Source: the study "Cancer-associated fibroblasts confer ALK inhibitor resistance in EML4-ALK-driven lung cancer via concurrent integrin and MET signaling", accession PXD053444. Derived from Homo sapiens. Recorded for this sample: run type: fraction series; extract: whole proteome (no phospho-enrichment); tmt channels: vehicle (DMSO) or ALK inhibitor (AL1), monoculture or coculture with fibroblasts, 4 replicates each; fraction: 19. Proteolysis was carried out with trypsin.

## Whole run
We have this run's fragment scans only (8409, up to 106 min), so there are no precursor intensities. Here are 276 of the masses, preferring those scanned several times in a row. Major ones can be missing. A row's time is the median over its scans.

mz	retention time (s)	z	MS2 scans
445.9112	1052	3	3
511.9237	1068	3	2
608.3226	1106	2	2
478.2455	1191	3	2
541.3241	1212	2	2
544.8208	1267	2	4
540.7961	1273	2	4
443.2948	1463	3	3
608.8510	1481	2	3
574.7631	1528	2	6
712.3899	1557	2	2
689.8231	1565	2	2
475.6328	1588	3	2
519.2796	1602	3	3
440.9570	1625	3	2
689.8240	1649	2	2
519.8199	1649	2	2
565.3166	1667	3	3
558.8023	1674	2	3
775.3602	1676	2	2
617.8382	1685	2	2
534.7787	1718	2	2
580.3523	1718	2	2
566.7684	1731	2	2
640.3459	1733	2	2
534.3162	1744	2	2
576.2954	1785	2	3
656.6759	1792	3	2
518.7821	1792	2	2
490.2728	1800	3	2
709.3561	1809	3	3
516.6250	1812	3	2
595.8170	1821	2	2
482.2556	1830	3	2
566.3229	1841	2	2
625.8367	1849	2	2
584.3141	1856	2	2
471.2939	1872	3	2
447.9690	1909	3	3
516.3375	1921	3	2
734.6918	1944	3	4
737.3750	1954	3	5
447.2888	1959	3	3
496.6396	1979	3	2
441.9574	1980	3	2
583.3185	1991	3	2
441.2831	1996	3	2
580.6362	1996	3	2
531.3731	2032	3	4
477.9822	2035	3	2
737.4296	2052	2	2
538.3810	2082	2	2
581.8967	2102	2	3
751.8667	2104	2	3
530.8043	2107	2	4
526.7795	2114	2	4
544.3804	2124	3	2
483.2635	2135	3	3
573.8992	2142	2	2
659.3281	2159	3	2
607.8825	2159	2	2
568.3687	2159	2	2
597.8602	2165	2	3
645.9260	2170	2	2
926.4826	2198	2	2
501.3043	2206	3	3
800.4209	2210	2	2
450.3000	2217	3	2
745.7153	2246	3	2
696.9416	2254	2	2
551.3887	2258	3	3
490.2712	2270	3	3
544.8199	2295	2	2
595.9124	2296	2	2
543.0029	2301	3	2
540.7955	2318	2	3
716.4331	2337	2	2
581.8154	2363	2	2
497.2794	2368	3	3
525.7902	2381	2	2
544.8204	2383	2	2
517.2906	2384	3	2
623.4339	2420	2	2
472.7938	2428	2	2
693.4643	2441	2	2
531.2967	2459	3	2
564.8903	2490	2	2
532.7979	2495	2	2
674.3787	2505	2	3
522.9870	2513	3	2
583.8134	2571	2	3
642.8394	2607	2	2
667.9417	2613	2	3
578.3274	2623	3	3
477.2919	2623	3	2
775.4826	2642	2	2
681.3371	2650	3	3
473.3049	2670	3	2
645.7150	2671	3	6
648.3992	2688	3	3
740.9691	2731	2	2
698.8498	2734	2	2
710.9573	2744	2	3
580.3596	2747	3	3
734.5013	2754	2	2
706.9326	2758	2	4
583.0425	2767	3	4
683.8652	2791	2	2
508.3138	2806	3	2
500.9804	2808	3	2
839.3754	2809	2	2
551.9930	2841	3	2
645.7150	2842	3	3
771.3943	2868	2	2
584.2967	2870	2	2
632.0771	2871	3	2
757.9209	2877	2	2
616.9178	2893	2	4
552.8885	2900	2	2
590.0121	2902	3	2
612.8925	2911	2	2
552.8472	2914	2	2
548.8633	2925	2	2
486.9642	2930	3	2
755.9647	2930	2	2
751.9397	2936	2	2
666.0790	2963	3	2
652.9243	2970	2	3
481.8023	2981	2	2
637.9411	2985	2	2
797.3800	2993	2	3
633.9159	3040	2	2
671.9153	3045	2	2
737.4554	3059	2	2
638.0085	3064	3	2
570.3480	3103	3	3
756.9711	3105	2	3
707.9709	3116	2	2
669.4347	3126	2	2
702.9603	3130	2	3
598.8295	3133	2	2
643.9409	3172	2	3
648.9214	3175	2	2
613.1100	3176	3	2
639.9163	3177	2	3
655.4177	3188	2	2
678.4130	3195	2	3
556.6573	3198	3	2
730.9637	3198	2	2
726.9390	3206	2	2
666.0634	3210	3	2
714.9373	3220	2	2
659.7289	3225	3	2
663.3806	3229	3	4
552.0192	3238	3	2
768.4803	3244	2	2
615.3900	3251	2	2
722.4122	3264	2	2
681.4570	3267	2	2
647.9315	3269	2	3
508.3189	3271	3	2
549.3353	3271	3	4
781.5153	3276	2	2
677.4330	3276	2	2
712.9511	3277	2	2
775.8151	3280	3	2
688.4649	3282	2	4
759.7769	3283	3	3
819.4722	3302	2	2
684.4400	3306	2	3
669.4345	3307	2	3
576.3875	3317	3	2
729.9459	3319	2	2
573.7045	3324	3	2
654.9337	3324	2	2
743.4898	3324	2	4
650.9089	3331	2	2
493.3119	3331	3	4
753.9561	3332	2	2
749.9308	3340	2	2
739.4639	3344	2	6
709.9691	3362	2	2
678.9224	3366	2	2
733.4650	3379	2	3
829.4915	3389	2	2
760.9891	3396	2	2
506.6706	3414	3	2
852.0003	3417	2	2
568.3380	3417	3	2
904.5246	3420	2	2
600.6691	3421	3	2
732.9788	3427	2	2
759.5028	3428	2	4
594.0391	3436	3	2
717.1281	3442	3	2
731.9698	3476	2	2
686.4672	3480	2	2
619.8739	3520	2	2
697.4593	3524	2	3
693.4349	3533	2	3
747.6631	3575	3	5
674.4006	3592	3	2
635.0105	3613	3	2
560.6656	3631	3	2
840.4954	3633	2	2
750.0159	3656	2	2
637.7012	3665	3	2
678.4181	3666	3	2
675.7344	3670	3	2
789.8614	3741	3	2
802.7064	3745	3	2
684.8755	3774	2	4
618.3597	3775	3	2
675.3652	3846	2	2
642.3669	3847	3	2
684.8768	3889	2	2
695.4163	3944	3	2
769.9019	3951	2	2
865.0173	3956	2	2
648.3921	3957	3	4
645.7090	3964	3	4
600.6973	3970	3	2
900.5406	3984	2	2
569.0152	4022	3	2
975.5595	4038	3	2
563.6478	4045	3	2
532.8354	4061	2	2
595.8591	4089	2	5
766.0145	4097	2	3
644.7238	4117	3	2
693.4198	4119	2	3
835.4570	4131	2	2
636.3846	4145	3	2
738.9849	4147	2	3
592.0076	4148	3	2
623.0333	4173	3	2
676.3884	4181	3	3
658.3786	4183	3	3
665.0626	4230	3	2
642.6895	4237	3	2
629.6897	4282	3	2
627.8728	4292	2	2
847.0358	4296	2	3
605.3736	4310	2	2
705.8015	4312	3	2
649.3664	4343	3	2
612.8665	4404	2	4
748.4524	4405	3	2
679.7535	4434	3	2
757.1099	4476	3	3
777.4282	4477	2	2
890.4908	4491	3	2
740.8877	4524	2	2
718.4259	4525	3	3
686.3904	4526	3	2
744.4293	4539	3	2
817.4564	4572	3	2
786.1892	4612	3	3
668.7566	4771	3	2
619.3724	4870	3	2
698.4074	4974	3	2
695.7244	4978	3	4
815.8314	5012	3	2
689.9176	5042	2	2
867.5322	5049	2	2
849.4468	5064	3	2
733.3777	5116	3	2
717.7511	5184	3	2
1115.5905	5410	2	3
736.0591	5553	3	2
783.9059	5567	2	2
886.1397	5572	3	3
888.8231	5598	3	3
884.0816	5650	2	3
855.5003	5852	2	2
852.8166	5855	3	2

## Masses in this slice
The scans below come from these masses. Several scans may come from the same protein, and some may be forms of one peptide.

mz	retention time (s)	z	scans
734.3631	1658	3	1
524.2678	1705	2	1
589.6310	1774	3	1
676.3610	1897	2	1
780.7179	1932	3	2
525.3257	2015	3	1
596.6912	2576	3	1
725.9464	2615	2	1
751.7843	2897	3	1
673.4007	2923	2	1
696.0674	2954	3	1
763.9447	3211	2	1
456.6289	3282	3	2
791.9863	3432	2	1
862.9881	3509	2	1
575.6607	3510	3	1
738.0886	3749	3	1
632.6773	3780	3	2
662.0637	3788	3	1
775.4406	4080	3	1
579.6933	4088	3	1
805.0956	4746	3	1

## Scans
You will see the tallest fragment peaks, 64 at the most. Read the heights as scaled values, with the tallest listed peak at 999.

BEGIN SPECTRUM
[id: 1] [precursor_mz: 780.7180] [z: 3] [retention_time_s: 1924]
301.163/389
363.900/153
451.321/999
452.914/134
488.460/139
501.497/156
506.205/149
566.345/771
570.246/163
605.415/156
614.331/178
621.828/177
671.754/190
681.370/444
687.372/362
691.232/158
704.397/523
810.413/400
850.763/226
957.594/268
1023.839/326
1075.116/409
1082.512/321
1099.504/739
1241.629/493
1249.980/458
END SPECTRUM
Sequences that fit: {"[TMTpro]-RENPPVEDSSDEDDK[TMTpro]": "90%"}
From: Dolichyl-diphosphooligosaccharide--protein glycosyltransferase subunit STT3B (STT3B, Q8TCJ2)
Annotation: 451.32 y1 | 566.35 y2 | 1099.50 y7 | 704.40 b3 | 1241.63 b8 | 681.37 y3 | 810.41 y4 | 687.37 b3-NH3

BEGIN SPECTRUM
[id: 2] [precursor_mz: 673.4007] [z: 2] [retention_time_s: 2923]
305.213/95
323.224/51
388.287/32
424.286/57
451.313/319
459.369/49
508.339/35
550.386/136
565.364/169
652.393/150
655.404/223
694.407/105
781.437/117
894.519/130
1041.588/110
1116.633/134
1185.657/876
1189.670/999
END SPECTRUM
Sequences that fit: {"[TMTpro]-FLESGGK[TMTpro]": "99%"}
From: PTB domain-containing engulfment adapter protein 1 (GULP1, Q9UBP9)
Annotation: 451.31 y1 | 565.36 b2 | 652.39 y4 | 894.52 y6 | 781.44 b4 | 694.41 b3 | 305.21 whole tag | 424.29 a1 | 508.34 y2

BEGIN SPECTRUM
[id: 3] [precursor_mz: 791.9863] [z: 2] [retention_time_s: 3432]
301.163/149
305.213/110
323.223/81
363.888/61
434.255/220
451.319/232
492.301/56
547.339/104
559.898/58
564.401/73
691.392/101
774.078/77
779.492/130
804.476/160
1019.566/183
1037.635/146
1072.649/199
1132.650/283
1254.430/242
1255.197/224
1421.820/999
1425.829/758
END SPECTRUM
Sequences that fit: {"[TMTpro]-ELSGLGSALK[TMTpro]": "99%"}
From: Very long-chain specific acyl-CoA dehydrogenase, mitochondrial (ACADVL, P49748)
Annotation: 1132.65 b9 | 451.32 y1 | 434.26 b1 | 1019.57 b8 | 804.48 b5 | 779.49 y5 | 305.21 whole tag | 547.34 b2 | 691.39 b4 | 564.40 y2

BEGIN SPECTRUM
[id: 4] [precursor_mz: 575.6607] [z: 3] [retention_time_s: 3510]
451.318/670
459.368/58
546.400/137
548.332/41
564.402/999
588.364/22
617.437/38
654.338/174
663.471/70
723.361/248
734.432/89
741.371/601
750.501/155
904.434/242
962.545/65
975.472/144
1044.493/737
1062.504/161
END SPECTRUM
Sequences that fit: {"[TMTpro]-FSDSYASVIK[TMTpro]": "99%"}
From: CTP synthase 1 (CTPS1, P17812)
Annotation: 564.40 y2 | 1044.49 b7-H2O | 451.32 y1 | 741.37 b4 | 723.36 b4-H2O | 904.43 b5 | 654.34 b3 | 1062.50 b7 | 750.50 y4 | 975.47 b6 | 663.47 y3

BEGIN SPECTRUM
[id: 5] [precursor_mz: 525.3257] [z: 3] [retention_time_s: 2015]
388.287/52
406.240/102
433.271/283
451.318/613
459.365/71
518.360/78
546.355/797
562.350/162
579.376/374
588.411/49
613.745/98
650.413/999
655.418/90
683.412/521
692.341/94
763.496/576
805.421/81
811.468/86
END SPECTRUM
Sequences that fit: {"[TMTpro]-QIHQIAQK[TMTpro]": "99%"}
From: NF-kappa-B-repressing factor (NKRF, O15226)
Annotation: 650.41 y3 | 546.36 b2 | 451.32 y1 | 763.50 y4 | 683.41 b3 | 579.38 y2 | 433.27 b1 | 562.35 y2-NH3 | 406.24 b4(2+) | 655.42 a3 | 811.47 b4 | 518.36 a2

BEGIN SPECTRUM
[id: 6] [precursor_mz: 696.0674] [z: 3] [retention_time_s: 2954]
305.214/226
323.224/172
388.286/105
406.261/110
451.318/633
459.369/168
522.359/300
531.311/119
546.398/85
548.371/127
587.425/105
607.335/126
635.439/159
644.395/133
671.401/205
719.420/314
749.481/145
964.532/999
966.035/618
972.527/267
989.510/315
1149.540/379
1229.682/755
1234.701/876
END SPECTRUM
Sequences that fit: {"[TMTpro]-TSNIRANFENLAK[TMTpro]": "98%"}
From: Src substrate cortactin (CTTN, Q14247)
Annotation: 451.32 y1 | 522.36 y2 | 305.21 whole tag | 635.44 y3 | 749.48 y4 | 607.34 b3 | 406.26 b1

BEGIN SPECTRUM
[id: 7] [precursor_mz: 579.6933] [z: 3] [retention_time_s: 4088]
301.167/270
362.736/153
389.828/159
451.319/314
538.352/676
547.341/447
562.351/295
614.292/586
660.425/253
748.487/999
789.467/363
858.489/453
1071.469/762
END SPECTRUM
Sequences that fit: {"[TMTpro]-ELLESLPLSK[TMTpro]": "99%"}
From: Cell division cycle protein 16 homolog (CDC16, Q13042)
Annotation: 748.49 y4 | 538.35 y2 | 858.49 b5-H2O | 547.34 b2 | 789.47 b4 | 451.32 y1 | 660.43 b3

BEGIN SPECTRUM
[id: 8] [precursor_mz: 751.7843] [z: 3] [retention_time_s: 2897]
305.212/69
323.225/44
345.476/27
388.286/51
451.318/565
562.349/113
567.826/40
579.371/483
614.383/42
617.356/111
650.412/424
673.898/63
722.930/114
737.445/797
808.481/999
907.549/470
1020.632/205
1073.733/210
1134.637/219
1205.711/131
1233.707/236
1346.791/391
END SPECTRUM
Sequences that fit: {"[TMTpro]-IRTTETQVLVASAQK[TMTpro]": "99%"}
From: Histidine--tRNA ligase, cytoplasmic (HARS1, P12081)
Annotation: 808.48 y5 | 737.45 y4 | 451.32 y1 | 579.37 y2 | 907.55 y6 | 650.41 y3 | 1346.79 b9 | 1233.71 b8 | 1134.64 b7 | 1020.63 y7 | 1205.71 a8 | 562.35 y2-NH3 | 617.36 b8(2+) | 305.21 whole tag | 673.90 b9(2+) | 567.83 b7(2+)

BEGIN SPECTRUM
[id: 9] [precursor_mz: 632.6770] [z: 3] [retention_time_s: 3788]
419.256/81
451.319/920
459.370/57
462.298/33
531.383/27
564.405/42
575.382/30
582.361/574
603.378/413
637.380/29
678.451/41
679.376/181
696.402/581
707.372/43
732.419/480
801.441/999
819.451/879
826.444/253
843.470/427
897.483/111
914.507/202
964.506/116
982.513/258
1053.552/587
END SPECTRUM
Sequences that fit: {"[TMTpro]-NALESYAFNMK[TMTpro]": "99%"}
From: Heat shock 70 kDa protein 1A (HSPA1A, P0DMV8) (or a close relative)
Annotation: 801.44 b5-H2O | 451.32 y1 | 819.45 b5 | 1053.55 b7 | 696.40 y3 | 582.36 y2 | 732.42 b4 | 843.47 y4 | 603.38 b3 | 982.51 b6 | 826.44 y4-NH3 | 914.51 y5 | 679.38 y3-NH3 | 964.51 b6-H2O | 897.48 y5-NH3 | 419.26 b1 | 462.30 a2 | 575.38 a3

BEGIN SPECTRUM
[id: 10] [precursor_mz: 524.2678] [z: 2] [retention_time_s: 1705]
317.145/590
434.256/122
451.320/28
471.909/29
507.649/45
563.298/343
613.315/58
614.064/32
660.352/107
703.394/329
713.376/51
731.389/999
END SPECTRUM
Sequences that fit: {"[TMTpro]-EEPAPSN": "95%"}
From: Cell cycle and apoptosis regulator protein 2 (CCAR2, Q8N163)
Annotation: 731.39 b4 | 317.15 y3 | 563.30 b2 | 703.39 a4 | 434.26 b1 | 660.35 b3 | 713.38 b4-H2O

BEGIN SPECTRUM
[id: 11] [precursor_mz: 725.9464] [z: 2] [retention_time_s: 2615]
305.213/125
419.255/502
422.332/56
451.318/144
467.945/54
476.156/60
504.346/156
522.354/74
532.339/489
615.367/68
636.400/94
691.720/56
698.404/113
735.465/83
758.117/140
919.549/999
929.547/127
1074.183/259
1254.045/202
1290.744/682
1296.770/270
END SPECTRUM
Sequences that fit: {"[TMTpro]-NIPSVNAK[TMTpro]": "99%"}
From: Large ribosomal subunit protein uL30m (MRPL30, Q8TCC3)
Annotation: 919.55 y6 | 419.26 b1 | 532.34 b2 | 504.35 a2 | 451.32 y1 | 305.21 whole tag | 636.40 y3 | 735.47 y4 | 522.35 y2

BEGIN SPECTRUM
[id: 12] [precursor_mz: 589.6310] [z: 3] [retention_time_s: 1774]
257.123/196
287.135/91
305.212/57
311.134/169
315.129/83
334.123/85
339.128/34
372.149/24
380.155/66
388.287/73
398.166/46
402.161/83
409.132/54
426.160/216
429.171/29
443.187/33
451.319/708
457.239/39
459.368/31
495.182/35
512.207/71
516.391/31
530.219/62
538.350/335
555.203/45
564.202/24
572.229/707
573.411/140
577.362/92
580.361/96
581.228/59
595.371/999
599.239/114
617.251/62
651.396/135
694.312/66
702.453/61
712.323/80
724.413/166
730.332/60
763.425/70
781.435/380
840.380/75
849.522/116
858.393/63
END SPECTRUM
Sequences that fit: {"TGGADQSLQQGEGSK[TMTpro]": "99%"}
From: Signal recognition particle 19 kDa protein (SRP19, P09132)
Annotation: 595.37 y3 | 451.32 y1 | 781.44 y5 | 538.35 y2 | 257.12 int QQ | 724.41 y4 | 599.24 b7-H2O | 577.36 y3-H2O | 287.14 b4 | 315.13 int ADQ | 402.16 b5 | 712.32 b8-H2O | 840.38 b9-H2O | 512.21 b6-H2O | 763.43 y5-H2O | 858.39 b9 | 530.22 b6 | 617.25 b7 | 730.33 b8 | 305.21 whole tag | 457.24 int QSLQ | 443.19 int QQGE | 372.15 int GADQ

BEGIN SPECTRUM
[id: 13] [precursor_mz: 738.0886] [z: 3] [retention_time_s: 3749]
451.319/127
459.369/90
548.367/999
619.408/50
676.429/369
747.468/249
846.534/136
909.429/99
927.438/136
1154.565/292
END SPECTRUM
Sequences that fit: {"[TMTpro]-EMSSSTLNLVVAGAPK[TMTpro]": "99%"}
From: Polyribonucleotide nucleotidyltransferase 1, mitochondrial (PNPT1, Q8TCS8)
Annotation: 548.37 y2 | 676.43 y4 | 1154.57 b8 | 747.47 y5 | 927.44 b6 | 846.53 y6 | 451.32 y1 | 909.43 b6-H2O | 619.41 y3

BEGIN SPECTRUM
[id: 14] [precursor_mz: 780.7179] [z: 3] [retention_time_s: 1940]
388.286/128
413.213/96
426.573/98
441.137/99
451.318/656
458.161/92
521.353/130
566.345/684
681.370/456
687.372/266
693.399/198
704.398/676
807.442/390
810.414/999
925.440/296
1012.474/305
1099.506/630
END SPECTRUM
Same precursor as scan 1 and at about the same time. The peaks in common include scan 1's b3, y1, y2, y3, y4 and y7.
Sequences that fit: {"[TMTpro]-RENPPVEDSSDEDDK[TMTpro]": "99%"}
From: Dolichyl-diphosphooligosaccharide--protein glycosyltransferase subunit STT3B (STT3B, Q8TCJ2)
Annotation: 810.41 y4 | 566.35 y2 | 704.40 b3 | 451.32 y1 | 1099.51 y7 | 681.37 y3 | 1012.47 y6 | 925.44 y5 | 687.37 b3-NH3

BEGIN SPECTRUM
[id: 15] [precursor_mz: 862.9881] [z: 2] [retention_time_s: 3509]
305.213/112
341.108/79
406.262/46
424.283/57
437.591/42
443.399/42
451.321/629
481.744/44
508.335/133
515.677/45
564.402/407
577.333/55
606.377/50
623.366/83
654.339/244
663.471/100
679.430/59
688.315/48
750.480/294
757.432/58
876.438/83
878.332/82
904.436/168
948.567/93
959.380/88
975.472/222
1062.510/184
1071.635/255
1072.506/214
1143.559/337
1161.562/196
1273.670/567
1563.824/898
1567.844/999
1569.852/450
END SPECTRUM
The same neutral mass as scan 4, at another charge and at about the same time. The peaks in common include scan 4's b3, b5, b6, b7, y1, y2 and y3.
Sequences that fit: {"[TMTpro]-FSDSYASVIK[TMTpro]": "99%"}
From: CTP synthase 1 (CTPS1, P17812)
Annotation: 451.32 y1 | 564.40 y2 | 1143.56 b8-H2O | 1071.64 y7 | 654.34 b3 | 975.47 b6 | 1161.56 b8 | 1062.51 b7 | 904.44 b5 | 305.21 whole tag | 663.47 y3 | 876.44 a5 | 424.28 a1

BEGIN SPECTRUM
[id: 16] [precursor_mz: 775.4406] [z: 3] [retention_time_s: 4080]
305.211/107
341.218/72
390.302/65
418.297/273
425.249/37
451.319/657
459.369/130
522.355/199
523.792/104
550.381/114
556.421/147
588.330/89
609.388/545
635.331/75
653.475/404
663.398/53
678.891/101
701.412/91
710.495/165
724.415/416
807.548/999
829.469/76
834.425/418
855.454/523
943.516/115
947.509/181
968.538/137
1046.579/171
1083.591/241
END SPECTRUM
Sequences that fit: {"[TMTpro]-IPRSELLNELMDSAK[TMTpro]": "99%"}
From: Small ribosomal subunit protein mS39 (PTCD3, Q96EY7)
Annotation: 451.32 y1 | 609.39 y3 | 855.45 y5 | 724.42 y4 | 418.30 b1 | 522.36 y2 | 968.54 y6 | 678.89 b9(2+) | 341.22 int LLN | 390.30 a1

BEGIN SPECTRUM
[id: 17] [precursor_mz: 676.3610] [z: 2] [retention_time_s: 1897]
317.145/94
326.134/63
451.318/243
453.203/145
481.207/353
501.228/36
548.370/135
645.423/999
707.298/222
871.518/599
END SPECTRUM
Sequences that fit: {"[Acetyl]-ATEHPEPPK[TMTpro]": "99%"}
From: Splicing factor 3B subunit 2 (SF3B2, Q13435)
Annotation: 645.42 y3 | 871.52 y5 | 481.21 b4 | 451.32 y1 | 707.30 b6 | 548.37 y2 | 326.13 b3-H2O

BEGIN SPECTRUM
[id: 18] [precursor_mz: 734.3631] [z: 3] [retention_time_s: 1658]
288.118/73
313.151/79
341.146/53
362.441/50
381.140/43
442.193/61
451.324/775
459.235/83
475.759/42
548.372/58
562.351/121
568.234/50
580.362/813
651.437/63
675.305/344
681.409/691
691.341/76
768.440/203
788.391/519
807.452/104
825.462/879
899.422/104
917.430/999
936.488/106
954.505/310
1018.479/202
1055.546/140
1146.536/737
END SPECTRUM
Sequences that fit: {"TSNRSEIETQTEGSTEK[TMTpro]": "99%"}
From: Optineurin (OPTN, Q96CV9)
Annotation: 917.43 b8 | 825.46 y5 | 580.36 y2 | 451.32 y1 | 1146.54 b10 | 681.41 y3 | 788.39 b7 | 675.31 b6 | 954.51 y6 | 768.44 y4 | 1018.48 b9 | 1055.55 y7 | 562.35 y2-H2O | 936.49 y6-H2O | 807.45 y5-H2O | 899.42 b8-H2O | 459.24 b4 | 288.12 int TEG

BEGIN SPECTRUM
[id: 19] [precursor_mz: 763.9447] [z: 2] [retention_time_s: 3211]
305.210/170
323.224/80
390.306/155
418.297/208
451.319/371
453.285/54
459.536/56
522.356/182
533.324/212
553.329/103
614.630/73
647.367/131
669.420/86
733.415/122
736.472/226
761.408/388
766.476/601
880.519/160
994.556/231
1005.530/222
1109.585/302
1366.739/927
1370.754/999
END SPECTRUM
Sequences that fit: {"[TMTpro]-IDNNPFAK[TMTpro]": "99%"}
From: T-box transcription factor TBX3 (TBX3, O15119) (or a close relative)
Annotation: 766.48 y4 | 761.41 b4 | 451.32 y1 | 1109.59 y7 | 994.56 y6 | 1005.53 b6 | 533.32 b2 | 418.30 b1 | 522.36 y2 | 880.52 y5 | 390.31 a1 | 647.37 b3 | 733.42 a4 | 669.42 y3

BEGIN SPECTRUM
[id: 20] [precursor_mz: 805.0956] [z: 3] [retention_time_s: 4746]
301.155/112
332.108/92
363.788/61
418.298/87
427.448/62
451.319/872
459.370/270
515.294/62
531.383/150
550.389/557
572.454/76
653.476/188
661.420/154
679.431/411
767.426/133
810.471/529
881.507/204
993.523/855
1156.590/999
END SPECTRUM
Sequences that fit: {"[TMTpro]-LLMSEDYFTQAMEVK[TMTpro]": "99%"}
From: Leucine-rich PPR motif-containing protein, mitochondrial (LRPPRC, P42704)
Annotation: 1156.59 b7 | 451.32 y1 | 993.52 b6 | 550.39 y2 | 810.47 y4 | 679.43 y3 | 881.51 y5 | 661.42 y3-H2O | 531.38 b2 | 332.11 int SED | 418.30 b1

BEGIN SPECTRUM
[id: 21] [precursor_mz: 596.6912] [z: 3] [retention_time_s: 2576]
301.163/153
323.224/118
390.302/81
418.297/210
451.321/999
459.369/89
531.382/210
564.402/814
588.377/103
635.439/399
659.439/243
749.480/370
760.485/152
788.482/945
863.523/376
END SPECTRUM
Sequences that fit: {"[TMTpro]-LLQEHNNALK[TMTpro]": "99%"}
From: Optineurin (OPTN, Q96CV9)
Annotation: 451.32 y1 | 788.48 b4 | 564.40 y2 | 635.44 y3 | 863.52 y5 | 749.48 y4 | 659.44 b3 | 418.30 b1 | 531.38 b2 | 760.49 a4 | 390.30 a1

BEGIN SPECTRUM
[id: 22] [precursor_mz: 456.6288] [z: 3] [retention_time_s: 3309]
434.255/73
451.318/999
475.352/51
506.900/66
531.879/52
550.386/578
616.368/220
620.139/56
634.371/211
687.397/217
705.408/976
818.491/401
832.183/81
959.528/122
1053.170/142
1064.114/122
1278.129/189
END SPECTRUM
Sequences that fit: {"[TMTpro]-ELSALVK[TMTpro]": "98%"}
From: Protein SGT1 homolog (SUGT1, Q9Y2Z0)
Annotation: 451.32 y1 | 705.41 b4 | 550.39 y2 | 818.49 b5 | 687.40 b4-H2O | 634.37 b3 | 434.26 b1

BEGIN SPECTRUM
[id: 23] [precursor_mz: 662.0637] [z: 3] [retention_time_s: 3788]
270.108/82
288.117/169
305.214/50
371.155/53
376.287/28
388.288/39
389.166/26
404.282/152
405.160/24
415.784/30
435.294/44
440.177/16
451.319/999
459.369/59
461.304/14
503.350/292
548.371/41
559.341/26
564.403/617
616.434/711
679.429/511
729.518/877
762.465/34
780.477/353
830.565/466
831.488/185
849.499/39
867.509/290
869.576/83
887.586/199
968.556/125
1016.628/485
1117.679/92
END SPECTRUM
Sequences that fit: {"[TMTpro]-VVLLTGETSTDLK[TMTpro]": "99%"}
From: U5 small nuclear ribonucleoprotein 200 kDa helicase (SNRNP200, O75643)
Annotation: 451.32 y1 | 729.52 b4 | 616.43 b3 | 564.40 y2 | 679.43 y3 | 1016.63 b7 | 830.57 b5 | 780.48 y4 | 503.35 b2 | 867.51 y5 | 887.59 b6 | 288.12 int TGE | 404.28 b1 | 968.56 y6 | 1117.68 b8 | 869.58 b6-H2O | 270.11 int TGE-H2O | 305.21 whole tag | 849.50 y5-H2O | 762.47 y4-H2O | 376.29 a1 | 389.17 int TGET | 405.16 int TSTD

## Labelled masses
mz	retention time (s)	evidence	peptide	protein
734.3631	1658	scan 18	TSNRSEIETQTEGSTEK[TMTpro]	OPTN
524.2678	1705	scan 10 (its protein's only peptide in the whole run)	[TMTpro]-EEPAPSN	CCAR2 (rests on one peptide)
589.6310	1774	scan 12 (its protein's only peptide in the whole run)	TGGADQSLQQGEGSK[TMTpro]	SRP19 (rests on one peptide)
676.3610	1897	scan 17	[Acetyl]-ATEHPEPPK[TMTpro]	SF3B2
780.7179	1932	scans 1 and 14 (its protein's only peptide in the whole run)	[TMTpro]-RENPPVEDSSDEDDK[TMTpro]	STT3B (rests on one peptide)
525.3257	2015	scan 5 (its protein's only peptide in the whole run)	[TMTpro]-QIHQIAQK[TMTpro]	NKRF (rests on one peptide)
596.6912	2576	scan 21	[TMTpro]-LLQEHNNALK[TMTpro]	OPTN
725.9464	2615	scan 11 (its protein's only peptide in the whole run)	[TMTpro]-NIPSVNAK[TMTpro]	MRPL30 (rests on one peptide)
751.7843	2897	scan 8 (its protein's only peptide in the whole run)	[TMTpro]-IRTTETQVLVASAQK[TMTpro]	HARS1 (rests on one peptide)
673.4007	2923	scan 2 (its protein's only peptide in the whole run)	[TMTpro]-FLESGGK[TMTpro]	GULP1 (rests on one peptide)
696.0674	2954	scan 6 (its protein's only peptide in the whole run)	[TMTpro]-TSNIRANFENLAK[TMTpro]	CTTN (rests on one peptide)
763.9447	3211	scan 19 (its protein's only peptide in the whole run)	[TMTpro]-IDNNPFAK[TMTpro]	TBX3 (or a close relative) (rests on one peptide)
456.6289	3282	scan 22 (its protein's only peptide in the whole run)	[TMTpro]-ELSALVK[TMTpro]	SUGT1 (rests on one peptide)
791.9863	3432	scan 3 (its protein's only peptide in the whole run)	[TMTpro]-ELSGLGSALK[TMTpro]	ACADVL (rests on one peptide)
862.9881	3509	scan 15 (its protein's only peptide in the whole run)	[TMTpro]-FSDSYASVIK[TMTpro]	CTPS1 (rests on one peptide)
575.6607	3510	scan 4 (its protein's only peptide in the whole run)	[TMTpro]-FSDSYASVIK[TMTpro]	CTPS1 (rests on one peptide)
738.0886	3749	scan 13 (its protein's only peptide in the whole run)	[TMTpro]-EMSSSTLNLVVAGAPK[TMTpro]	PNPT1 (rests on one peptide)
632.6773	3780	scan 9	[TMTpro]-NALESYAFNMK[TMTpro]	HSPA1A (or a close relative)
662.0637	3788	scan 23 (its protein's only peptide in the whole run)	[TMTpro]-VVLLTGETSTDLK[TMTpro]	SNRNP200 (rests on one peptide)
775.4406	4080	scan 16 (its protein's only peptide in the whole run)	[TMTpro]-IPRSELLNELMDSAK[TMTpro]	PTCD3 (rests on one peptide)
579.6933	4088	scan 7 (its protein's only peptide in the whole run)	[TMTpro]-ELLESLPLSK[TMTpro]	CDC16 (rests on one peptide)
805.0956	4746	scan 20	[TMTpro]-LLMSEDYFTQAMEVK[TMTpro]	LRPPRC

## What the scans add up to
- Scans 18 and 21: 2 peptides of Optineurin (OPTN, Q96CV9). These scans cover residues 268-284 and 396-405 of its 577 residues.